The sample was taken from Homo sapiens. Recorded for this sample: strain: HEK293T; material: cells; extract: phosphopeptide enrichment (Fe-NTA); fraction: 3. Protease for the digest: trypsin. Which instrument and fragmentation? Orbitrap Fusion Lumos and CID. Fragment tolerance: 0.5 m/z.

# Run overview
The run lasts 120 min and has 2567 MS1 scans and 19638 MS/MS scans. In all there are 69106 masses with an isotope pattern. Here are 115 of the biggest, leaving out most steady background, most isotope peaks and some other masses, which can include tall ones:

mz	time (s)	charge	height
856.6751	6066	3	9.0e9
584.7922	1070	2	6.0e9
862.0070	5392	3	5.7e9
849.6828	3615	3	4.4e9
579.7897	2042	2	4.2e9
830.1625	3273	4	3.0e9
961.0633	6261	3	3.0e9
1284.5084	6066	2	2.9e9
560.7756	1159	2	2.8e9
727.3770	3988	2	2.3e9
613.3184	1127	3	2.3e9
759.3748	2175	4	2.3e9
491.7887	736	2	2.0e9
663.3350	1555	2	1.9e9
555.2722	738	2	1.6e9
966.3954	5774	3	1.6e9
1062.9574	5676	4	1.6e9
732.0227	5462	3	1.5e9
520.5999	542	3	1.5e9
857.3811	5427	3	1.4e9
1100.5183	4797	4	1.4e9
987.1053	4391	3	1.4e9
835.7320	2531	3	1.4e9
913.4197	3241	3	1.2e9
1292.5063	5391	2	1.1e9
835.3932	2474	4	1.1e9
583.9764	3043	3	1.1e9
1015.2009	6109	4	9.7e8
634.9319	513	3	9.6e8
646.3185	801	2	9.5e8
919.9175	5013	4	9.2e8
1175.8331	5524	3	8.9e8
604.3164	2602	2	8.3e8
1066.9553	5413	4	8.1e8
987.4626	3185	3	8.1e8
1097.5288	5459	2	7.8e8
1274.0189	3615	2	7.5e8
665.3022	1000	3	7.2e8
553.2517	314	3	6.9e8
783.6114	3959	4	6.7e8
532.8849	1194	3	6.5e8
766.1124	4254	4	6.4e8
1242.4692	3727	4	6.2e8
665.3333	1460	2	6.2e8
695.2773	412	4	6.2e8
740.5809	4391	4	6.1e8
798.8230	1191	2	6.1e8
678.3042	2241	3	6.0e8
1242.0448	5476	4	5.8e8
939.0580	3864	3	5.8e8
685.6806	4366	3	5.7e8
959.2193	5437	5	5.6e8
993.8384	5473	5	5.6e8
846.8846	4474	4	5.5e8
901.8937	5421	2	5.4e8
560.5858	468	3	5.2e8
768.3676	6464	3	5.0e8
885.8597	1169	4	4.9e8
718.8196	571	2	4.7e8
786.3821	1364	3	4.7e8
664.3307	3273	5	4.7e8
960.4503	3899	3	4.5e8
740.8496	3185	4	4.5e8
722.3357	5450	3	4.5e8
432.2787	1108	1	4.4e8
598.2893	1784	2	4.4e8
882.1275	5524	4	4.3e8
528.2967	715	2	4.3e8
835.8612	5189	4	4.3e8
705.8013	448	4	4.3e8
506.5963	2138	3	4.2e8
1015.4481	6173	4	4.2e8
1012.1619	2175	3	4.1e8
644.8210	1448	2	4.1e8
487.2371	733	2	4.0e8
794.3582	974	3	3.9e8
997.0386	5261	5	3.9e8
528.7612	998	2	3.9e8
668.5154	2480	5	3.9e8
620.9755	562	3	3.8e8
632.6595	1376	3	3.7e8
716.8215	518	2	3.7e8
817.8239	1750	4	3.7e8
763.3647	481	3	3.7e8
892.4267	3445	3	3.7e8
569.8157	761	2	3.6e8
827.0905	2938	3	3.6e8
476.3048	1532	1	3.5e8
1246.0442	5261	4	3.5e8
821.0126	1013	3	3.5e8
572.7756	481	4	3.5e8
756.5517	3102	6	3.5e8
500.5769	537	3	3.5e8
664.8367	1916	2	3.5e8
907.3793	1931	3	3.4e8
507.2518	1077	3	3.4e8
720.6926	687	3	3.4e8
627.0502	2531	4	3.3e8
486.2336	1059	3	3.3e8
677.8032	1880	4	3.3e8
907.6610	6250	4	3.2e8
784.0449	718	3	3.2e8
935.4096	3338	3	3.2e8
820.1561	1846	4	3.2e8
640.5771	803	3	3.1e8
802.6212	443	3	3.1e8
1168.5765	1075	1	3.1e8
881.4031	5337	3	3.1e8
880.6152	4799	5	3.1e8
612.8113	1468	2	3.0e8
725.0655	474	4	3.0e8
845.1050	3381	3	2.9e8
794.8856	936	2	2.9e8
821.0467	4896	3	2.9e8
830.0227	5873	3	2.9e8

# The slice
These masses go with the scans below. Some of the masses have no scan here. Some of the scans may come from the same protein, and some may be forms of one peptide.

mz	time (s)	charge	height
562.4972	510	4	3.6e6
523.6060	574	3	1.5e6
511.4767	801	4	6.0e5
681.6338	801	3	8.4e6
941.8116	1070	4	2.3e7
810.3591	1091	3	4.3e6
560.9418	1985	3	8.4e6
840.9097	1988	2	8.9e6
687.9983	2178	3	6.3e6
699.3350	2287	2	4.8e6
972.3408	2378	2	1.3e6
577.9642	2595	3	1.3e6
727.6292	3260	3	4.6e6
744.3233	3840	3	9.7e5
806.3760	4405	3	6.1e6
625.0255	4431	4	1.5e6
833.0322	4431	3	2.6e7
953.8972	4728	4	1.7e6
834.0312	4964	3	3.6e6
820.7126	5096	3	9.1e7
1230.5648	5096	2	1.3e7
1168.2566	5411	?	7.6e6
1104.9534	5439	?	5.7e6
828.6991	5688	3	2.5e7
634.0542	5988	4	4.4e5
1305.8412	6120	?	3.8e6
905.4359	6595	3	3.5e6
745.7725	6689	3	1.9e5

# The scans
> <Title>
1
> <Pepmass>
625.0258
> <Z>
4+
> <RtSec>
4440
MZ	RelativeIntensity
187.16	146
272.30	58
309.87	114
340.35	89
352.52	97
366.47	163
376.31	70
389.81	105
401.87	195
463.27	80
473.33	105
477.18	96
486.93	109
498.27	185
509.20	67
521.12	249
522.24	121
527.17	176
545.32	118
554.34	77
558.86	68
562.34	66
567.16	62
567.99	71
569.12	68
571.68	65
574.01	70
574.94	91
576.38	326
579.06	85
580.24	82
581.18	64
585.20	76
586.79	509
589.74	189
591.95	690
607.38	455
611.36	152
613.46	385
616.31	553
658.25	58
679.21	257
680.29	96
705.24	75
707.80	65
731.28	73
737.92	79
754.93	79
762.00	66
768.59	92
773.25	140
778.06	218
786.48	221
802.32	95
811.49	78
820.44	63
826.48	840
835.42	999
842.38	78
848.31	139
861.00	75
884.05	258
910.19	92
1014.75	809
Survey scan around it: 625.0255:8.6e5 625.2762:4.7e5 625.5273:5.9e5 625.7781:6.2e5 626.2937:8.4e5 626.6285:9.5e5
ID: (+229.16)-YQPLAS(+79.97)TASDNDFVT(+79.97)PEPR (0.50); else (+229.16)-YQPLAST(+79.97)ASDNDFVT(+79.97)PEPR (0.30); else (+229.16)-YQPLASTAS(+79.97)DNDFVT(+79.97)PEPR (0.05)
The peaks do not settle the modification site.
Protein: Condensin complex subunit 1 (NCAPD2, Q15021)
Annotated peaks (top candidate): 884.05 = y15++, 679.21 = y5+, 521.12 = b2+, 778.06 = y6+ or b12-H2O++, 498.27 = y4+, 848.31 = y14++, 389.81 = y6++, 802.32 = b5+, 910.19 = b14++, 463.27 = y7++, 737.92 = b12-H3PO4++, 811.49 = b13-H3PO4++, 705.24 = y12-H2O++, 861.00 = b14-H3PO4++, 731.28 = b4+

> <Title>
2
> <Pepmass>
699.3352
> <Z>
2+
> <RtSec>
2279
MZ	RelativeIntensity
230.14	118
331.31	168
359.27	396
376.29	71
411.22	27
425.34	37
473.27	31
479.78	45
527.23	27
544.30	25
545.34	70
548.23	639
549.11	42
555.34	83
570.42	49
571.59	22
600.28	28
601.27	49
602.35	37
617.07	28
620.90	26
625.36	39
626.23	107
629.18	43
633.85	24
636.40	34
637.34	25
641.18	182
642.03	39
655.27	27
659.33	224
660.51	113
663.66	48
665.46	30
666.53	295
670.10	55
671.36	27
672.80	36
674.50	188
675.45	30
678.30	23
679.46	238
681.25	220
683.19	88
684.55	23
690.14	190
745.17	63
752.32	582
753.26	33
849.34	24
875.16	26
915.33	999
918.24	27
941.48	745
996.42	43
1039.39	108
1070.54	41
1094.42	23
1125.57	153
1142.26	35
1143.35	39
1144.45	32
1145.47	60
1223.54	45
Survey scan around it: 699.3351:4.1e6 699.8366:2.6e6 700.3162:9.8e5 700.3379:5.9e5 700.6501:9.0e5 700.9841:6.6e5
ID: (+229.16)-EPVAGS(+79.97)PFER (0.99)
Protein: Hypermethylated in cancer 2 protein (HIC2, Q96JB3)
Annotated peaks: 941.48 = y9-H3PO4+, 548.23 = y4+, 752.32 = b6-H3PO4+, 359.27 = b1+, 690.14 = precursor-H2O++, 674.50 = y6-H3PO4+, 331.31 = a1+, 1125.57 = b9-H3PO4+, 1039.39 = y9+, 626.23 = b4+, 683.19 = b5+, 555.34 = b3+, 745.17 = y7-H3PO4+, 1223.54 = b9+, 996.42 = b8-H3PO4+, 549.11 = y4+ isotope, 753.26 = b6-H3PO4+ isotope, 665.46 = b5-H2O+, 675.45 = y6-H3PO4+ isotope, 527.23 = a3+, 849.34 = b7-H3PO4+, 1094.42 = b8+

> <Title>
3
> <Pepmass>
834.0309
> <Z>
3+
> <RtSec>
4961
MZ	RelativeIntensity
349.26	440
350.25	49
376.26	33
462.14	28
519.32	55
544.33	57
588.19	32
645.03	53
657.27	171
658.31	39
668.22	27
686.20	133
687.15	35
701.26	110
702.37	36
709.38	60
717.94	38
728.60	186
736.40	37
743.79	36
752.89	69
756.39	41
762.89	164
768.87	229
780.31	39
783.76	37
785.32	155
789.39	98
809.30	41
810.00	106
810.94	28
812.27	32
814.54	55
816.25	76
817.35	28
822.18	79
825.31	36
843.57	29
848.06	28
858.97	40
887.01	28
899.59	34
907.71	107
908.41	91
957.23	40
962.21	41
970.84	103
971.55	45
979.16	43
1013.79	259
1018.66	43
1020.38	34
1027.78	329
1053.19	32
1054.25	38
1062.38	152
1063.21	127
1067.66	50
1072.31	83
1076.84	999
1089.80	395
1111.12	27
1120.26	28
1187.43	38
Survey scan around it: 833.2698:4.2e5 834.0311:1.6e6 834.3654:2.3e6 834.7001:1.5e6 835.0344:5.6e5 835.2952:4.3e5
ID: (+229.16)-NSLLAGGDDDTM(+15.99)S(+79.97)VIS(+79.97)GISSR (0.60); else (+229.16)-NSLLAGGDDDT(+79.97)M(+15.99)SVIS(+79.97)GISSR (0.35)
The peaks do not settle the modification site.
Protein: Cohesin subunit SA-2 (STAG2, Q8N3U4)
Annotated peaks (top candidate): 1076.84 = b18++, 349.26 = y3+, 1027.78 = b18-H3PO4++, 728.60 = b5+, 657.27 = b4+ or y11++, 785.32 = b6+, 686.20 = y6+, 701.26 = y7-H3PO4+, 907.71 = b15++, 970.84 = b17-H3PO4++, 1072.31 = b9+, 752.89 = b13-H3PO4++, 544.33 = b3+, 519.32 = y5+, 350.25 = y3+ isotope, 809.30 = y15-H3PO4++, 1187.43 = b10+, 702.37 = y7-H3PO4+ isotope, 687.15 = y6+ isotope, 588.19 = y6-H3PO4+, 462.14 = y4+, 668.22 = y6-H2O+

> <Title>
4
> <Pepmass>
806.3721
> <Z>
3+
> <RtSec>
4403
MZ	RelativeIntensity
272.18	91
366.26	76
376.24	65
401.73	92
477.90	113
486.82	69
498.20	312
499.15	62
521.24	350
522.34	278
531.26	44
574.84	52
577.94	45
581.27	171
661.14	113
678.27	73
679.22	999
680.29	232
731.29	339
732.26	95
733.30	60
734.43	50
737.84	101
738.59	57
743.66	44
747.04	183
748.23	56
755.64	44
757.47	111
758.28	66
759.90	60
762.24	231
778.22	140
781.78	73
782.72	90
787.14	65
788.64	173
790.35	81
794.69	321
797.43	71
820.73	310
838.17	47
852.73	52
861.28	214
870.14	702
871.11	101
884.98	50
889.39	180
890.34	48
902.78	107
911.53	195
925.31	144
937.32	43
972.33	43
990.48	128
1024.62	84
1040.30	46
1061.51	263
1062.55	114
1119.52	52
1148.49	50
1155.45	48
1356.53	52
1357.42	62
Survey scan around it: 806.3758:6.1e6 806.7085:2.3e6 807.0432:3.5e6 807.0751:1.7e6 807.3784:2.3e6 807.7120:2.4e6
ID: (+229.16)-YQPLASTASDNDFVT(+79.97)PEPR (0.90)
Protein: Condensin complex subunit 1 (NCAPD2, Q15021)
Annotated peaks: 679.22 = y5+, 870.14 = b14++, 521.24 = b2+, 731.29 = b4+, 794.69 = y15-H3PO4++, 498.20 = y4+, 820.73 = b13++, 1061.51 = b8+, 911.53 = b15-H3PO4++, 747.04 = b12++, 889.39 = b6+, 581.27 = y5-H3PO4+, 925.31 = y7+, 778.22 = y6+, 990.48 = b7+, 1062.55 = b8+ isotope, 661.14 = y5-H2O+, 737.84 = b12-H2O++, 732.26 = b4+ isotope, 401.73 = b5++, 272.18 = y2+, 1024.62 = b17-H3PO4++, 499.15 = y4+ isotope, 574.84 = b9++, 1356.53 = y11+, 1148.49 = b9+, 890.34 = b6+ isotope, 1040.30 = y8+, 577.94 = y9++

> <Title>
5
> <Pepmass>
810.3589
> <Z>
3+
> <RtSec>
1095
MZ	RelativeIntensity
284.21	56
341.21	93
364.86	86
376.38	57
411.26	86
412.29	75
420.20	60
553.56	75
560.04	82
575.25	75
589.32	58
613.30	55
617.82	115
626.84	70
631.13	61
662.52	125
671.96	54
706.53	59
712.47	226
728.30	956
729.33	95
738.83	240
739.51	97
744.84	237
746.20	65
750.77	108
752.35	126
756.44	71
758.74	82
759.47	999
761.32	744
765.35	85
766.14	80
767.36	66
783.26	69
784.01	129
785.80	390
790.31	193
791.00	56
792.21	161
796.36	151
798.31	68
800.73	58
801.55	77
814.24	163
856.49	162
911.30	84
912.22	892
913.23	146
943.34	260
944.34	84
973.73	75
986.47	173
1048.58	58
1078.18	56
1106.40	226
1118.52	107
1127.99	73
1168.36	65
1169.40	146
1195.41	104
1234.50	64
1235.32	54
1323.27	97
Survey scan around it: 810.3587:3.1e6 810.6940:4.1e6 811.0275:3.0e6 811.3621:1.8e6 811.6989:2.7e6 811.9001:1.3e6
ID: (+229.16)-SS(+79.97)AGGGGEPGEGAYSQPGYHVR (0.60); else (+229.16)-S(+79.97)SAGGGGEPGEGAYSQPGYHVR (0.35)
The peaks do not settle the modification site.
Protein: Ankyrin repeat domain-containing protein 26 (ANKRD26, Q9UPS8)
Annotated peaks (top candidate): 759.47 = y14++, 728.30 = y6+, 912.22 = b8+, 943.34 = y8+, 738.83 = b15-H3PO4++, 1106.40 = y9+, 814.24 = b8-H3PO4+, 856.49 = y7+, 913.23 = b8+ isotope, 662.52 = b13++, 617.82 = y11++ or b12-H2O++, 750.77 = y14-NH3++ or y14-H2O++, 1195.41 = b11+, 729.33 = y6+ isotope, 364.86 = y6++, 411.26 = y3+, 944.34 = y8+ isotope, 911.30 = b9-H3PO4+, 1127.99 = b21++, 626.84 = b12++, 783.26 = b7+, 1234.50 = y11+, 631.13 = y5+, 1235.32 = y11+ isotope

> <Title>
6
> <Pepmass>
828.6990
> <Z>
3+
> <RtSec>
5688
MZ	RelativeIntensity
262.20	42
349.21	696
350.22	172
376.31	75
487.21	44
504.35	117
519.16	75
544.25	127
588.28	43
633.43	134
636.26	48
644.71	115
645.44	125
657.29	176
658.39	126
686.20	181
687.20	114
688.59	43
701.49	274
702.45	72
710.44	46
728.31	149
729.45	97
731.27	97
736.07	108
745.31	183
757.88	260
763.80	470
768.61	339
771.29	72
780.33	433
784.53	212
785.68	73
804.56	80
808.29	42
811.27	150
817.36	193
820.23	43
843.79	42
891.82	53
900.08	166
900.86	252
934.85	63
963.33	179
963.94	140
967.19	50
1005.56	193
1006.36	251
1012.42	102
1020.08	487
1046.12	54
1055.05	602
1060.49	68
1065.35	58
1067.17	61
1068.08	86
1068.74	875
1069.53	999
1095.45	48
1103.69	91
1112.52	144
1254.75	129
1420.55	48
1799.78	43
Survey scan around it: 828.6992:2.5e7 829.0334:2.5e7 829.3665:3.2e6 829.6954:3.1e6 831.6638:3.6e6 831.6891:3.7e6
ID: (+229.16)-NSLLAGGDDDTMS(+79.97)VIS(+79.97)GISSR (0.95)
Protein: Cohesin subunit SA-2 (STAG2, Q8N3U4)
Annotated peaks: 1068.74 = b18++, 349.21 = y3+, 763.80 = y13++, 701.49 = b12-H2O++ or y7-H3PO4+, 745.31 = b13-H3PO4++, 686.20 = y6+, 963.33 = b17-H3PO4++, 657.29 = b4+, 350.22 = y3+ isotope, 900.08 = b15++, 728.31 = b5+, 544.25 = b3+, 644.71 = b11++, 1012.42 = b17++, 519.16 = y5+, 934.85 = b16-H3PO4++, 1065.35 = y9+, 967.19 = y9-H3PO4+, 588.28 = y6-H3PO4+, 262.20 = y2+, 843.79 = b14++

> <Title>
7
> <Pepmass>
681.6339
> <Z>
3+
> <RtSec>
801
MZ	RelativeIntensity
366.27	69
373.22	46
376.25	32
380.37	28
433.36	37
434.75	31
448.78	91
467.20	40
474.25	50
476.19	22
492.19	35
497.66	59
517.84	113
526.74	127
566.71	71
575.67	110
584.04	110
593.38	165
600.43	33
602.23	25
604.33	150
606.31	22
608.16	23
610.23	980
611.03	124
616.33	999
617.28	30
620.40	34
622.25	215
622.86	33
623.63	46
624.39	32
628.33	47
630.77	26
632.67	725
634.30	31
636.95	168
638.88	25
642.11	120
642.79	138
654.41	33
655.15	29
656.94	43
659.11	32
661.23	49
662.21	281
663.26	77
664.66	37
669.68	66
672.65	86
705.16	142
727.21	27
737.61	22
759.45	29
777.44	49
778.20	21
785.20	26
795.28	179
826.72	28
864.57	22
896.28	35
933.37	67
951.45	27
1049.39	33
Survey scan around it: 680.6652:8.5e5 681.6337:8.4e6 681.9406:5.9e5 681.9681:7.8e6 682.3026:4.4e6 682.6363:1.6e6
ID: (+229.16)-SYIS(+79.97)PHSS(+79.97)PSHTPTR (0.85); else something unlisted (0.15)
Protein: Autophagy-related protein 2 homolog B (ATG2B, Q96BY7)
Annotated peaks: 662.21 = b4-H3PO4+, 795.28 = y7+, 593.38 = b3+ or y11-H3PO4++, 642.11 = y11++, 575.67 = b8-H3PO4++, 448.78 = b6-H3PO4++, 663.26 = b4-H3PO4+ isotope, 474.25 = y4+, 373.22 = y3+, 492.19 = b7-H3PO4++, 1049.39 = y9+, 759.45 = b5-H3PO4+, 951.45 = y9-H3PO4+, 476.19 = y9-H3PO4++

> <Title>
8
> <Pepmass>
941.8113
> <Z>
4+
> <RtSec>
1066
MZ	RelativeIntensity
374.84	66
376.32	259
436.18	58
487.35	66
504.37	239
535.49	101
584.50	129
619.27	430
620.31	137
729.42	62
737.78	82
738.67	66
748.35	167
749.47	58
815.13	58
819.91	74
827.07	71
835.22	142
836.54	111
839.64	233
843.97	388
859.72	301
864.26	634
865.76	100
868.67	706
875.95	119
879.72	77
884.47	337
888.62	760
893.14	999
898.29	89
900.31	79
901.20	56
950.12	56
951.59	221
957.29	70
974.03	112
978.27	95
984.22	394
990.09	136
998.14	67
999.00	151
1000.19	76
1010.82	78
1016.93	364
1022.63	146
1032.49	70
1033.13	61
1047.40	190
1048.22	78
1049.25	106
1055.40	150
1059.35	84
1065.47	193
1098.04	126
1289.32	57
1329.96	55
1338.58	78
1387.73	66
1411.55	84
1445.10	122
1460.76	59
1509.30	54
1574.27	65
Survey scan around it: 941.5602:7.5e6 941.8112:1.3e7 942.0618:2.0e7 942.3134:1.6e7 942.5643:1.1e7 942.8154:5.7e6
ID: no reliable match

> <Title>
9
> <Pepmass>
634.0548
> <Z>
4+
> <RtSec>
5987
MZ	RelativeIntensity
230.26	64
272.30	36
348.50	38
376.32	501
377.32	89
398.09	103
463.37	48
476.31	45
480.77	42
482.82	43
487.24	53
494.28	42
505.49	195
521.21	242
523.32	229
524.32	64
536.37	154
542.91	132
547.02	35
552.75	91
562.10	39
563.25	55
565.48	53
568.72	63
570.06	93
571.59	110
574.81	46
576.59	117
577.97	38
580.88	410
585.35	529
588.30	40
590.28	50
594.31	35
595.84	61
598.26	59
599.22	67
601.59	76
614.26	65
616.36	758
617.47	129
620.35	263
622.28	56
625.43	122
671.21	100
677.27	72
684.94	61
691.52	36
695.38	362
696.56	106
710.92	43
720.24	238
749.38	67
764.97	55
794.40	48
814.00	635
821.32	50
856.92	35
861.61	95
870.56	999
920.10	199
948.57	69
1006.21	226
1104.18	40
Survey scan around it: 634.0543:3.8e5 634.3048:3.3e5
ID: (+229.16)-ESHT(+79.97)PVS(+79.97)IQEEIVGDFK(+229.16) (0.70); else (+229.16)-ES(+79.97)HTPVS(+79.97)IQEEIVGDFK(+229.16) (0.20); else (+229.16)-ES(+79.97)HT(+79.97)PVSIQEEIVGDFK(+229.16) (0.05)
The peaks do not settle the modification site.
Protein: Nucleosome-remodeling factor subunit BPTF (BPTF, Q12830)
Annotated peaks (top candidate): 870.56 = b12++, 814.00 = b11++, 376.32 = y1+, 695.38 = y4+, 620.35 = y3-H2O+, 523.32 = y2+, 1006.21 = b15++, 920.10 = b13++, 505.49 = y2-H2O+, 571.59 = b8-H3PO4++, 696.56 = y4+ isotope, 398.09 = y5++, 861.61 = b12-H2O++ or b5+, 377.32 = y1+ isotope, 948.57 = b14++, 749.38 = b10++, 524.32 = y2+ isotope, 684.94 = b9++, 764.97 = b11-H3PO4++, 821.32 = b12-H3PO4++, 794.40 = y5+, 480.77 = b6++

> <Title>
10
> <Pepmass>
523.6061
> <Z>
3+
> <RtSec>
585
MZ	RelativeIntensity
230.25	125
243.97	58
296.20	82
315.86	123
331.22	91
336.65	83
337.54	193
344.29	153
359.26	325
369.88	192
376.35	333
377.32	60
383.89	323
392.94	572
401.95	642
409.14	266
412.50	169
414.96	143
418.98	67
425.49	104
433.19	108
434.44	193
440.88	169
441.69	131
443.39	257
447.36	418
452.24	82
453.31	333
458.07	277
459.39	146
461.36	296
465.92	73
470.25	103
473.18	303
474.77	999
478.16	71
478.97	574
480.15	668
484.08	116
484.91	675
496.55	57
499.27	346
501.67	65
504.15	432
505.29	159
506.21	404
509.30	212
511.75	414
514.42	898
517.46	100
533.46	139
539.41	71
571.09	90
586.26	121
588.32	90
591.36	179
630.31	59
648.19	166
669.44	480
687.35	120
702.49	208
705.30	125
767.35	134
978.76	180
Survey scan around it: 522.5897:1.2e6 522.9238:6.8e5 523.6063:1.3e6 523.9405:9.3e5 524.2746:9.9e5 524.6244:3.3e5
ID: (+42.01)-ADK(+229.16)T(+79.97)PGGSQK(+229.16) (0.99)
Protein: U2 snRNP-associated SURP motif-containing protein (U2SURP, O15042)
Annotated peaks: 401.95 = y6++, 669.44 = b4-H3PO4+, 504.15 = y2+, 376.35 = y1+, 383.89 = b5-H3PO4++, 461.36 = b6++, 443.39 = y7-H3PO4++, 591.36 = y3+, 440.88 = b7-H3PO4++, 412.50 = b6-H3PO4++, 648.19 = y4+, 505.29 = y2+ isotope, 533.46 = b8++, 767.35 = b4+, 705.30 = y5+, 586.26 = b3+, 433.19 = b5++, 588.32 = b9-H2O++, 452.24 = b6-H2O++, 296.20 = y3++, 377.32 = y1+ isotope, 630.31 = y4-H2O+

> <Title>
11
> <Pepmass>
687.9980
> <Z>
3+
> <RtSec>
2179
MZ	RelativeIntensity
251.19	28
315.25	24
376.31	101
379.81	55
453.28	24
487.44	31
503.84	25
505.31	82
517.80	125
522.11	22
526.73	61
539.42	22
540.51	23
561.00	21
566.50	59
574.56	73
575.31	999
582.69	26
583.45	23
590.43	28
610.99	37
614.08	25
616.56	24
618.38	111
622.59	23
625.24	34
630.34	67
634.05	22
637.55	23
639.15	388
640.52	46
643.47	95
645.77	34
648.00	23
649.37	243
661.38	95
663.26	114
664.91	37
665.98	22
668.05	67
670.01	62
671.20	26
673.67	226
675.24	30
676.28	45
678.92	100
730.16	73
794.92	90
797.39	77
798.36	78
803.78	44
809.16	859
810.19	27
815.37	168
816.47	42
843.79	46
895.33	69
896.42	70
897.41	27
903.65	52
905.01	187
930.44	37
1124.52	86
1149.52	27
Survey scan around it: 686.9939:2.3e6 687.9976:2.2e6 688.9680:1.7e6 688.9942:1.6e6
ID: (+229.16)-NREEFEDQS(+79.97)LEK(+229.16) (0.99)
Protein: Nucleosome-remodeling factor subunit BPTF (BPTF, Q12830)
Annotated peaks: 575.31 = b7++, 639.15 = b8++, 673.67 = b9-H3PO4++, 815.37 = y5-H3PO4+, 517.80 = b6++, 618.38 = y3+, 376.31 = y1+, 794.92 = b11-H3PO4++, 505.31 = y2+, 896.42 = y5-NH3+, 816.47 = y5-H3PO4+ isotope, 930.44 = y6-H3PO4+, 1149.52 = b7+, 897.41 = y5-NH3+ isotope

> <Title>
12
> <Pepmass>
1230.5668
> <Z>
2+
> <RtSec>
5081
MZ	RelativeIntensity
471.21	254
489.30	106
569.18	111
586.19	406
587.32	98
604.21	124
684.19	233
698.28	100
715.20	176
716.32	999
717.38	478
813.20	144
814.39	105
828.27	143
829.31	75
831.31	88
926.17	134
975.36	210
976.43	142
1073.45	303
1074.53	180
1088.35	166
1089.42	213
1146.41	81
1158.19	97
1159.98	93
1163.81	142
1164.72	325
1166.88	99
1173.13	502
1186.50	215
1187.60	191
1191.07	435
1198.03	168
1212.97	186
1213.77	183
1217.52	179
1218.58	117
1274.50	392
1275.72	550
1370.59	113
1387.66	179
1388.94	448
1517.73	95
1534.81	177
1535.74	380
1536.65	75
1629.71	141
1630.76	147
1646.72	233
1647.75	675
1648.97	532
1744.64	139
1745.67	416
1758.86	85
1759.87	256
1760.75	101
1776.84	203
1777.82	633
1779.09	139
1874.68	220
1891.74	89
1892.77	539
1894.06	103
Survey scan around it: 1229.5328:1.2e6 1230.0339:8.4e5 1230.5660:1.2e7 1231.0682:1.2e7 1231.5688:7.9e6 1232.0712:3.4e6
ID: (+229.16)-GS(+79.97)DDELFLGGSNQDSVQGLGR (0.99)
Protein: Hypermethylated in cancer 2 protein (HIC2, Q96JB3)
Annotated peaks: 716.32 = y7+, 1647.75 = y16+, 717.38 = y7+ isotope, 586.19 = b4-H3PO4+, 1274.50 = y13+, 1073.45 = y10+, 1759.87 = y17-NH3+, 471.21 = b3-H3PO4+, 1646.72 = b14-H3PO4+, 684.19 = b4+, 1186.50 = b8+, 975.36 = b7-H3PO4+, 1776.84 = y17+, 1187.60 = b8+ isotope, 1074.53 = y10+ isotope, 1217.52 = y12+, 1387.66 = y14+, 1534.81 = y15+, 715.20 = b5-H3PO4+, 1088.35 = b8-H3PO4+, 813.20 = b5+, 828.27 = b6-H3PO4+, 976.43 = b7-H3PO4+ isotope, 1629.71 = b13+, 1744.64 = b14+, 926.17 = b6+, 1218.58 = y12+ isotope, 1370.59 = y14-NH3+, 569.18 = b3+, 1760.75 = y17-NH3+ isotope, 698.28 = y7-H2O+, 587.32 = b4-H3PO4+ isotope, 1517.73 = y15-NH3+, 1891.74 = y18+, 831.31 = y8+, 1758.86 = y17-H2O+, 829.31 = b6-H3PO4+ isotope

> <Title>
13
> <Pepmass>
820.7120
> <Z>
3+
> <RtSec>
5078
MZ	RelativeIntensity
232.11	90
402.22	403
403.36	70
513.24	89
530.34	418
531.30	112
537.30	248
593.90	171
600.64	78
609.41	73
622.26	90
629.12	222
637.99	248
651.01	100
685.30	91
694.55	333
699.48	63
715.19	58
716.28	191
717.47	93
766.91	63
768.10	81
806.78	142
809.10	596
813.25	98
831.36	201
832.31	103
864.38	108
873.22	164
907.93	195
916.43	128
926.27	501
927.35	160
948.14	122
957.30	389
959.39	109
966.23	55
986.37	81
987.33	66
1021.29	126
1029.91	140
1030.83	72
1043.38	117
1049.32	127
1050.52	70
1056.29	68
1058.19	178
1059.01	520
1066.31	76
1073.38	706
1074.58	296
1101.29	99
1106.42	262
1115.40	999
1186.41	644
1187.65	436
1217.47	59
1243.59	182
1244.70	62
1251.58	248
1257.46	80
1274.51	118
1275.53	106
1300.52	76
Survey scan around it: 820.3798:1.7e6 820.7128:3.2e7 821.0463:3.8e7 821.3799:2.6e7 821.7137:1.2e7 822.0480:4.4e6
The same neutral mass as scan 12, in a different charge state and at about the same time. The peaks in common include that scan's b5+, b6+, b8+, y7+, y8+, y12+ and y13+.
ID: (+229.16)-GS(+79.97)DDELFLGGSNQDSVQGLGR (0.99)
Protein: Hypermethylated in cancer 2 protein (HIC2, Q96JB3)
Annotated peaks: 1115.40 = b19++, 1073.38 = b7+ or y10+, 1186.41 = b8+, 926.27 = b6+, 530.34 = y5+, 402.22 = y4+, 694.55 = y14++ or b11++, 637.99 = y13++, 537.30 = y10++ or b7++, 831.36 = y8+, 716.28 = y7+, 1243.59 = b9+, 593.90 = b8++, 873.22 = b14++, 927.35 = b6+ isotope, 1029.91 = b17++, 916.43 = b15++, 1274.51 = y13+, 531.30 = y5+ isotope, 959.39 = y9+, 1275.53 = y13+ isotope, 832.31 = y8+ isotope, 651.01 = b10++, 813.25 = b5+, 717.47 = y7+ isotope, 685.30 = b11-H2O++ or y14-H2O++, 232.11 = y2+, 513.24 = y5-NH3+, 768.10 = y15++, 1257.46 = y13-NH3+, 1066.31 = b19-H3PO4++, 1300.52 = b10+, 609.41 = y12++, 403.36 = y4+ isotope, 699.48 = y7-NH3+, 1244.70 = b9+ isotope, 1217.47 = y12+, 715.19 = b5-H3PO4+, 966.23 = b16++

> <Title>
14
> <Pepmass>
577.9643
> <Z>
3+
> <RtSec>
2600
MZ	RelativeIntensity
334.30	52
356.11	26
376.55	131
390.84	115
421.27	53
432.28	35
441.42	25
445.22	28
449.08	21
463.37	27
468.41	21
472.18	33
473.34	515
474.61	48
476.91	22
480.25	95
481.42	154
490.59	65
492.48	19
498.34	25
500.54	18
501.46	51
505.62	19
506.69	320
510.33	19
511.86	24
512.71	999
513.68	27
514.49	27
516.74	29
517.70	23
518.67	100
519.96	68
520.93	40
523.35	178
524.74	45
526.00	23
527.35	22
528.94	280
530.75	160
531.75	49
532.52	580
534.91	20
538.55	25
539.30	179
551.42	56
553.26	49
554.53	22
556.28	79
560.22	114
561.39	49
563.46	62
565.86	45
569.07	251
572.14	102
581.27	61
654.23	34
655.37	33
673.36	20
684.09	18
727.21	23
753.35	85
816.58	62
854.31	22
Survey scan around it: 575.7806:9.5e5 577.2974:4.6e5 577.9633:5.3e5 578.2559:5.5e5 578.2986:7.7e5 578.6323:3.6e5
ID: (+229.16)-DRPS(+79.97)LTVT(+79.97)PK(+229.16) (0.85); else (+229.16)-DRPS(+79.97)LT(+79.97)VTPK(+229.16) (0.10)
The peaks do not settle the modification site.
Protein: Serine/threonine-protein kinase haspin (HASPIN, Q8TF76)
Annotated peaks (top candidate): 473.34 = y2+, 530.75 = b7-H2O++, 481.42 = b6-H2O++, 390.84 = b5-H3PO4++, 572.14 = precursor-H2O+++, 753.35 = y4+, 556.28 = y3-H3PO4+, 334.30 = b4-H3PO4++, 441.42 = b6-H3PO4++

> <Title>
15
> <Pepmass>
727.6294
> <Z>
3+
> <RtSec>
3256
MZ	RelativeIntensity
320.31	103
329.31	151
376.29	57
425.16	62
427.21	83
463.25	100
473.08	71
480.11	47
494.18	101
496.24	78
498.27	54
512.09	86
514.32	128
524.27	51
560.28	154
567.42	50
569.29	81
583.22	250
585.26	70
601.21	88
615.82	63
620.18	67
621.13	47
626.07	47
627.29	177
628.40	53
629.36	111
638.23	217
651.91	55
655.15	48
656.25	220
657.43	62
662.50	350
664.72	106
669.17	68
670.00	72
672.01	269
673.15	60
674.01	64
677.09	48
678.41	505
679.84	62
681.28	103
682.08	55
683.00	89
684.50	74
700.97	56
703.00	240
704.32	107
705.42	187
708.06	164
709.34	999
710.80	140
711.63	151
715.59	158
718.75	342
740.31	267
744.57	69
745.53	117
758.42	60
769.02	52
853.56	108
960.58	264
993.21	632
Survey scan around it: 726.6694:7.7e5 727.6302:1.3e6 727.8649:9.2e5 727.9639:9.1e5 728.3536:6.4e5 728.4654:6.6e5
ID: unassigned

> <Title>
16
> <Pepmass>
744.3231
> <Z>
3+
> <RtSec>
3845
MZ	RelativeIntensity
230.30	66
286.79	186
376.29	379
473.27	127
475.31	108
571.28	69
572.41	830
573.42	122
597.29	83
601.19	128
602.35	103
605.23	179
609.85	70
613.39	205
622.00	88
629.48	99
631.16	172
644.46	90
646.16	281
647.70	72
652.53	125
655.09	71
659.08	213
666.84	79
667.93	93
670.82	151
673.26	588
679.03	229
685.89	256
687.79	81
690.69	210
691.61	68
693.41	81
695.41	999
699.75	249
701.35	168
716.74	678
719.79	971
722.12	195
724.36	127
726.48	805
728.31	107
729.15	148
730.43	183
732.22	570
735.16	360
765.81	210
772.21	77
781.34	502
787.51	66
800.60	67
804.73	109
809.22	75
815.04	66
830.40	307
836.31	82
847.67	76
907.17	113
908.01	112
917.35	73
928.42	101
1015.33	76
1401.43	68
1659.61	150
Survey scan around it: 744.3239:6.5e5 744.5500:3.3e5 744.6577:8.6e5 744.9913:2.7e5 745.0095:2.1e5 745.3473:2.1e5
ID: (+229.16)-TYEWS(+79.97)S(+79.97)EEEEPVK(+229.16) (0.45); else (+229.16)-T(+79.97)YEWSS(+79.97)EEEEPVK(+229.16) (0.20); else (+229.16)-T(+79.97)YEWS(+79.97)SEEEEPVK(+229.16) (0.20); else something unlisted (0.15)
The peaks do not settle the modification site.
Protein: Atlastin-1 (ATL1, Q8WXF7)
Annotated peaks (top candidate): 572.41 = y3+, 716.74 = b9-H3PO4++, 781.34 = b10-H3PO4++, 376.29 = y1+, 830.40 = y5+ or b10++, 765.81 = b9++, 286.79 = y3++, 605.23 = b3-H2O+, 701.35 = y4+ or b8++, 1659.61 = b10+, 652.53 = b8-H3PO4++, 573.42 = y3+ isotope, 804.73 = y10++, 475.31 = y2+, 928.42 = b12++, 809.22 = b4+, 1401.43 = b8+

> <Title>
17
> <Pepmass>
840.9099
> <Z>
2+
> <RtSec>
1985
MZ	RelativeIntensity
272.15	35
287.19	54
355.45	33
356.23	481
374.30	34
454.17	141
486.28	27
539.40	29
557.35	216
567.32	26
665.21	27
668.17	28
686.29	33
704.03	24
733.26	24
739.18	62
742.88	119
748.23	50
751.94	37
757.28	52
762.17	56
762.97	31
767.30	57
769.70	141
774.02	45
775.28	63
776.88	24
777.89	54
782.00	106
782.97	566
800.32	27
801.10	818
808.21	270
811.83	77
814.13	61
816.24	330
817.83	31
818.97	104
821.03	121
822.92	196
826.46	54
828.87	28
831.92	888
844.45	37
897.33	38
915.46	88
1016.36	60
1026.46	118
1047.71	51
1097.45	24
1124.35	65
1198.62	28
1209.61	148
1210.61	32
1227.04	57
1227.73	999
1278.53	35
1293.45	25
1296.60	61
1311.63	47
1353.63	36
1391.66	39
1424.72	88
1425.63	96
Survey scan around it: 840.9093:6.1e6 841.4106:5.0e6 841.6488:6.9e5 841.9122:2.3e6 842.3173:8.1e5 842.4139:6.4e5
ID: (+229.16)-GS(+79.97)PNTASAEATLPR (0.99)
Protein: Integrator complex assembly factor BRAT1 (BRAT1, Q6PJG6)
Annotated peaks: 1227.73 = y12+, 831.92 = precursor-H2O++, 356.23 = b2-H3PO4+, 557.35 = y5+, 1209.61 = y12-H2O+, 454.17 = b2+, 1026.46 = b9-H3PO4+, 915.46 = y9+, 1124.35 = b9+, 287.19 = b1+, 748.23 = b5-H2O+, 1311.63 = b12-H3PO4+, 1391.66 = b12-H2O+, 844.45 = y8+, 272.15 = y2+, 1278.53 = b11-H2O+, 686.29 = y6+, 539.40 = y5-H2O+, 1198.62 = b11-H3PO4+, 486.28 = y4+, 665.21 = b4+, 567.32 = b4-H3PO4+, 1097.45 = b10-H3PO4+

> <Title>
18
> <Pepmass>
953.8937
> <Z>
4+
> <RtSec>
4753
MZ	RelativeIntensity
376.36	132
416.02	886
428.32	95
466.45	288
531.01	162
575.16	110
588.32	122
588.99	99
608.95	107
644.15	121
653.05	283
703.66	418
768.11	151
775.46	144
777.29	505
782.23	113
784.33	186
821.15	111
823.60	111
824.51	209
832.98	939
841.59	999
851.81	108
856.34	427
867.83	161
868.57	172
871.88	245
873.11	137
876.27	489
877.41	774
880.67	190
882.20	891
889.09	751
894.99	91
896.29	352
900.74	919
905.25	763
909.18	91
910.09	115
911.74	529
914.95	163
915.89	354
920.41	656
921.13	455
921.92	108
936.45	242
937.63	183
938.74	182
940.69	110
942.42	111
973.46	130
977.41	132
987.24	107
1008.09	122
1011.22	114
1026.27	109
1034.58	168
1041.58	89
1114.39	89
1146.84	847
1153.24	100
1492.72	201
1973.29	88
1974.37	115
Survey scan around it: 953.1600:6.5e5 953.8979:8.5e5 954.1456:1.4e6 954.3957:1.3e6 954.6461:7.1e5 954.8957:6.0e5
ID: (+229.16)-VVFS(+79.97)S(+79.97)DES(+79.97)S(+79.97)EEDLSAEM(+15.99)TEDETPK(+229.16)K(+229.16) (0.90)
Protein: Condensin complex subunit 1 (NCAPD2, Q15021)
Annotated peaks: 841.59 = y10++, 882.20 = b12-H3PO4++, 416.02 = y3++, 877.41 = y11++, 920.41 = y12++, 777.29 = y9++, 703.66 = y8++, 466.45 = y4++, 653.05 = y7++, 1034.58 = y14++, 531.01 = y5++, 977.41 = y13++, 376.36 = y1+, 588.32 = y6++, 575.16 = b3+, 987.24 = b13++, 1153.24 = b7+, 428.32 = b2+, 909.18 = b5+

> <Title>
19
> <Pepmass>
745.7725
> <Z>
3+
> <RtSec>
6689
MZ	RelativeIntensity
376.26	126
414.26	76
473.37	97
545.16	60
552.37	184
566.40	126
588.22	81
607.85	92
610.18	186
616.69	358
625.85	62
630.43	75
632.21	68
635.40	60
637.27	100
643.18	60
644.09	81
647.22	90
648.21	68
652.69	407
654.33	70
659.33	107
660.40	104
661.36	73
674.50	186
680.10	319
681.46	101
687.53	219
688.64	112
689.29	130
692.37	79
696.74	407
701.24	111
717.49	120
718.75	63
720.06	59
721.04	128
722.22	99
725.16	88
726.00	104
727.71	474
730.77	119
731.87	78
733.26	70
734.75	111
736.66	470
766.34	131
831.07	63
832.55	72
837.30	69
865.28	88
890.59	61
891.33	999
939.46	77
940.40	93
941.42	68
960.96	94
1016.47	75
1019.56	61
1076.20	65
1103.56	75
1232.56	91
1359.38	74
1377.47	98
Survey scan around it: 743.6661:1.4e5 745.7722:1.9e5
ID: (+229.16)-FS(+79.97)VTLFGAAIK(+229.16)SVK(+229.16) (0.60); else (+229.16)-FSVT(+79.97)LFGAAIK(+229.16)SVK(+229.16) (0.05); else (+229.16)-SSALRPK(+229.16)RPET(+79.97)PK(+229.16) via the M+1 peak (0.05); else something unlisted (0.30)
Protein: Isoform 2 of Protein MROH8 (MROH8, Q9H579-2), if the peptide is right
Annotated peaks (top candidate): 616.69 = y8++, 610.18 = b10-H3PO4++, 552.37 = y6++, 376.26 = y1+, 659.33 = b10++, 588.22 = y7++, 1103.56 = y6+, 643.18 = b3+

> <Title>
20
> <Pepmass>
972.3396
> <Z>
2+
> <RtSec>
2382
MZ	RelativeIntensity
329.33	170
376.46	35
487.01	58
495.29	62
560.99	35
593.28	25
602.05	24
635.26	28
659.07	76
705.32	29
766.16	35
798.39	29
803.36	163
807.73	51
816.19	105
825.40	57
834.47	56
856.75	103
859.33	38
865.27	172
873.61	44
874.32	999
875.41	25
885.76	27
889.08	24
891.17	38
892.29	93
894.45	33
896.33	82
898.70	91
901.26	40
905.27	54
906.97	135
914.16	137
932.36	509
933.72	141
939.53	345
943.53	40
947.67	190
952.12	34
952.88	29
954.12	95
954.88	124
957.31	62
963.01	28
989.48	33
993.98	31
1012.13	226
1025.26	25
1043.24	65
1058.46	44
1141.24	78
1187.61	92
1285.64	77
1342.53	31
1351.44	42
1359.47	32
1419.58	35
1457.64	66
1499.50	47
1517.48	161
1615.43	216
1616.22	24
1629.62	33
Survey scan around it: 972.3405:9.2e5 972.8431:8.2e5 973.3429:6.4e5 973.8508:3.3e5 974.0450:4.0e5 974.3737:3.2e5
ID: (+229.16)-VPS(+79.97)PLEGS(+79.97)EGDGDT(+79.97)D (0.99)
Protein: Pseudouridylate synthase 1 homolog (PUS1, Q9Y606)
Annotated peaks: 932.36 = b6+, 1012.13 = y9+, 1615.43 = y14+, 329.33 = b1+, 803.36 = b5+, 1517.48 = y14-H3PO4+, 914.16 = y9-H3PO4+, 954.88 = y8+, 1187.61 = b9-H3PO4+, 1141.24 = y10+, 1285.64 = b9+, 659.07 = y6+, 1457.64 = b11+, 1043.24 = y10-H3PO4+, 495.29 = b3-H3PO4+, 487.01 = y4+, 834.47 = b6-H3PO4+, 1058.46 = b8-H3PO4+, 1351.44 = y12+, 560.99 = y6-H3PO4+, 1629.62 = b13+, 989.48 = b7+, 1359.47 = b11-H3PO4+, 1342.53 = b10+, 705.32 = b5-H3PO4+, 593.28 = b3+, 602.05 = y5+

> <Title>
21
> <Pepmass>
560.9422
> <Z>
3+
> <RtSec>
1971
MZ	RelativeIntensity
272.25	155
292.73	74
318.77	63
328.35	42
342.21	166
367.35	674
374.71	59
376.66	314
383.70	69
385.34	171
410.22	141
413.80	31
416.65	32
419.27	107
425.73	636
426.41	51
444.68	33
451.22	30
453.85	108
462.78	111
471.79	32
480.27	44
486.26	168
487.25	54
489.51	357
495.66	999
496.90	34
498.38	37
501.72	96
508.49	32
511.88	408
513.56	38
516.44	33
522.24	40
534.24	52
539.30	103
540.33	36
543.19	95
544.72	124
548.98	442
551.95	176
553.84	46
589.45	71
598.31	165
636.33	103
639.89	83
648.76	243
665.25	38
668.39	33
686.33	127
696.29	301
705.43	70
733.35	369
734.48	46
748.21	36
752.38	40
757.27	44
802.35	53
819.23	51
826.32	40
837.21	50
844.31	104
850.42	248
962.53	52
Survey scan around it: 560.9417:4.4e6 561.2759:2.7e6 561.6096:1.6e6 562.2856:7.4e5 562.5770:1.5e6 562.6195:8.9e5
Same neutral mass as scan 17, in a different charge state and at about the same time. Shared peaks include that scan's b4+, y2+, y4+, y6+ and y8+.
ID: (+229.16)-GS(+79.97)PNTASAEATLPR (0.90)
Protein: Integrator complex assembly factor BRAT1 (BRAT1, Q6PJG6)
Annotated peaks: 367.35 = y3-H2O+, 489.51 = b8-H2O++, 696.29 = b12-H2O++, 648.76 = b11++ or y13-H3PO4++, 385.34 = y3+, 486.26 = y4+, 598.31 = b10++, 272.25 = y2+, 686.33 = y6+, 462.78 = b7++, 453.85 = b7-H2O++ or b2+, 419.27 = b6++, 844.31 = y8+, 539.30 = y5-H2O+, 639.89 = b11-H2O++, 487.25 = y4+ isotope, 837.21 = b6+, 757.27 = y7+, 665.25 = b4+, 498.38 = b8++

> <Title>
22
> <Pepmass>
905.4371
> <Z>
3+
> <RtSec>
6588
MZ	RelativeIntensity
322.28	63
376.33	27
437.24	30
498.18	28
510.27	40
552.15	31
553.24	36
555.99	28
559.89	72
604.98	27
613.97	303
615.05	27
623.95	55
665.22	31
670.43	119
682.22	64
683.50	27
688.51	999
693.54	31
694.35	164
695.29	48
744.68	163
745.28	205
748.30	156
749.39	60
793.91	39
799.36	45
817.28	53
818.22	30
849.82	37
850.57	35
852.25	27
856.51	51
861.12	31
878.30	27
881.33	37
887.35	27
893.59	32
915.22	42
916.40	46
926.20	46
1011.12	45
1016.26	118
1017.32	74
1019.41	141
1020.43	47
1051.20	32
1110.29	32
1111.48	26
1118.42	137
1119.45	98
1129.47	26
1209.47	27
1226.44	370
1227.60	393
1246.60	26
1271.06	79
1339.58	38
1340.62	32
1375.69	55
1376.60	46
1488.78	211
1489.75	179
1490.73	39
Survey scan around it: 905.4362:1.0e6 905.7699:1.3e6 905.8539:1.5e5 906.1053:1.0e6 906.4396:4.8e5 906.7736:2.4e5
ID: (+229.16)-S(+79.97)TPVPEVVQELPLTS(+79.97)PVDDFR (0.50); else (+229.16)-ST(+79.97)PVPEVVQELPLTS(+79.97)PVDDFR (0.45)
The peaks do not settle the modification site.
Protein: Occludin (OCLN, Q16625)
Annotated peaks (top candidate): 688.51 = b10++, 1226.44 = y10+, 613.97 = y10++, 1488.78 = b11+, 745.28 = b11++, 1489.75 = b11+ isotope, 694.35 = b4+, 748.30 = y6+, 1019.41 = b7+, 1118.42 = b8+, 670.43 = y11++, 1016.26 = y8+, 1119.45 = b8+ isotope, 1017.32 = y8+ isotope, 322.28 = y2+, 749.39 = y6+ isotope, 1375.69 = b10+, 817.28 = y7-H3PO4+, 695.29 = b4+ isotope, 1376.60 = b10+ isotope, 1011.12 = y17++, 915.22 = y7+, 1339.58 = y11+, 1340.62 = y11+ isotope, 552.15 = y4+, 818.22 = y7-H3PO4+ isotope, 437.24 = y3+, 498.18 = b2+, 1129.47 = y9+, 1246.60 = b9+

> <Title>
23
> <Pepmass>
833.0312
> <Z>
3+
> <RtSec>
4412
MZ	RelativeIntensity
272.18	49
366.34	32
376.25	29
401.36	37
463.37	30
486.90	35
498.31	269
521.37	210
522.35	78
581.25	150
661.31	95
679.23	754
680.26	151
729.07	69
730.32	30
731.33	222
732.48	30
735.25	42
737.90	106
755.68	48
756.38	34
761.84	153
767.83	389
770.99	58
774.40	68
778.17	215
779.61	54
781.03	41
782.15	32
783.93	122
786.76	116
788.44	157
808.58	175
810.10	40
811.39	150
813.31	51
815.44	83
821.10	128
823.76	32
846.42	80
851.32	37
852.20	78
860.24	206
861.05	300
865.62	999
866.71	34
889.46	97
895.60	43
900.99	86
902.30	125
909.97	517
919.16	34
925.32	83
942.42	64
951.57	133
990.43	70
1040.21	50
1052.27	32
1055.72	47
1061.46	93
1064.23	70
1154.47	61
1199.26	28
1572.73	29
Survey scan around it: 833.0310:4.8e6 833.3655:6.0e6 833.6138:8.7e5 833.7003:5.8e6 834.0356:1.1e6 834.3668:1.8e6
Relative to scan 4, this peptide measures about 79.98 Da heavier. Shared peaks include that scan's b6+, b7+, b8+, y2+, y4+, y5+, y6+ and y7+. Shifted by that mass, divided by the ion's charge: that scan's b12++ to 786.76, b13++ to 860.24, b14++ to 909.97.
ID: (+229.16)-YQPLASTAS(+79.97)DNDFVT(+79.97)PEPR (0.65); else (+229.16)-YQPLAST(+79.97)ASDNDFVT(+79.97)PEPR (0.25); else (+229.16)-YQPLAS(+79.97)TASDNDFVT(+79.97)PEPR (0.10)
The peaks do not settle the modification site.
Protein: Condensin complex subunit 1 (NCAPD2, Q15021)
Annotated peaks (top candidate): 679.23 = y5+, 909.97 = b14++, 498.31 = y4+, 731.33 = b4+, 778.17 = y6+, 521.37 = b2+, 860.24 = b13++, 811.39 = b13-H3PO4++, 581.25 = y5-H3PO4+, 951.57 = b15-H3PO4++, 786.76 = b12++, 737.90 = b12-H3PO4++, 889.46 = b6+, 661.31 = y5-H2O+, 1061.46 = b8+, 900.99 = b14-H2O++, 925.32 = y7+, 522.35 = b2+ isotope, 990.43 = b7+, 774.40 = a5+, 942.42 = y8-H3PO4+, 1154.47 = y9+, 272.18 = y2+, 755.68 = y13-H3PO4++, 851.32 = b13-H2O++, 401.36 = y3+, 732.48 = b4+ isotope, 463.37 = y7++, 1572.73 = b12+

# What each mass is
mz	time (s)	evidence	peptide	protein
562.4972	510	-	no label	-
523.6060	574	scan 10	(+42.01)-ADK(+229.16)T(+79.97)PGGSQK(+229.16)	U2SURP
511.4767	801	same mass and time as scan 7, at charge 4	(+229.16)-SYIS(+79.97)PHSS(+79.97)PSHTPTR	ATG2B
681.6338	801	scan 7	(+229.16)-SYIS(+79.97)PHSS(+79.97)PSHTPTR	ATG2B
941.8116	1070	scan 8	no label	-
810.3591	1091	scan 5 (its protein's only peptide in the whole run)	(+229.16)-SS(+79.97)AGGGGEPGEGAYSQPGYHVR (site uncertain)	ANKRD26 (rests on one peptide)
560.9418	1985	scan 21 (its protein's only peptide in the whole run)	(+229.16)-GS(+79.97)PNTASAEATLPR	BRAT1 (rests on one peptide)
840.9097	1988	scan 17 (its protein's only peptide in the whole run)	(+229.16)-GS(+79.97)PNTASAEATLPR	BRAT1 (rests on one peptide)
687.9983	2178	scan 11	(+229.16)-NREEFEDQS(+79.97)LEK(+229.16)	BPTF
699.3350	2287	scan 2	(+229.16)-EPVAGS(+79.97)PFER	HIC2
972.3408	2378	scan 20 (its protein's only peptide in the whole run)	(+229.16)-VPS(+79.97)PLEGS(+79.97)EGDGDT(+79.97)D	PUS1 (rests on one peptide)
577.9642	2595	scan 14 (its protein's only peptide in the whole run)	(+229.16)-DRPS(+79.97)LTVT(+79.97)PK(+229.16) (site uncertain)	HASPIN (rests on one peptide)
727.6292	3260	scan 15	no label	-
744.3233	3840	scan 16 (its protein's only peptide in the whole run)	(+229.16)-TYEWS(+79.97)S(+79.97)EEEEPVK(+229.16) (site uncertain)	ATL1 (rests on one peptide)
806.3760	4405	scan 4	(+229.16)-YQPLASTASDNDFVT(+79.97)PEPR	NCAPD2
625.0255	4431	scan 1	(+229.16)-YQPLAS(+79.97)TASDNDFVT(+79.97)PEPR (site uncertain)	NCAPD2
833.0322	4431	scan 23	(+229.16)-YQPLASTAS(+79.97)DNDFVT(+79.97)PEPR (site uncertain)	NCAPD2
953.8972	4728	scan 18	(+229.16)-VVFS(+79.97)S(+79.97)DES(+79.97)S(+79.97)EEDLSAEM(+15.99)TEDETPK(+229.16)K(+229.16)	NCAPD2
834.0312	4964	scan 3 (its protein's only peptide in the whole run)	(+229.16)-NSLLAGGDDDTM(+15.99)S(+79.97)VIS(+79.97)GISSR (site uncertain)	STAG2 (rests on one peptide)
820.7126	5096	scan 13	(+229.16)-GS(+79.97)DDELFLGGSNQDSVQGLGR	HIC2
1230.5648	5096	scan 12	(+229.16)-GS(+79.97)DDELFLGGSNQDSVQGLGR	HIC2
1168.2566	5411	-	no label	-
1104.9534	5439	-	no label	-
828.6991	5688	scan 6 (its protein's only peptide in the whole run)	(+229.16)-NSLLAGGDDDTMS(+79.97)VIS(+79.97)GISSR	STAG2 (rests on one peptide)
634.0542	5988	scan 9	(+229.16)-ESHT(+79.97)PVS(+79.97)IQEEIVGDFK(+229.16) (site uncertain)	BPTF
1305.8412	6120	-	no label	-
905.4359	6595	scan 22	(+229.16)-S(+79.97)TPVPEVVQELPLTS(+79.97)PVDDFR (site uncertain)	OCLN
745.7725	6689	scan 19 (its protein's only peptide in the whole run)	(+229.16)-FS(+79.97)VTLFGAAIK(+229.16)SVK(+229.16) (uncertain)	MROH8, if the peptide is right (rests on one peptide)

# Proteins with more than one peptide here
- Scans 1, 4, 18 and 23: 2 peptides of Condensin complex subunit 1 (NCAPD2, Q15021). These scans cover residues 1325-1343 and 1363-1387 of its 1401 residues.
- Scans 2, 12 and 13: 2 peptides of Hypermethylated in cancer 2 protein (HIC2, Q96JB3). These scans cover residues 196-216 and 343-352 of its 615 residues.
- Scans 9 and 11: 2 peptides of Nucleosome-remodeling factor subunit BPTF (BPTF, Q12830). These scans cover residues 593-604 and 736-752 of its 3046 residues.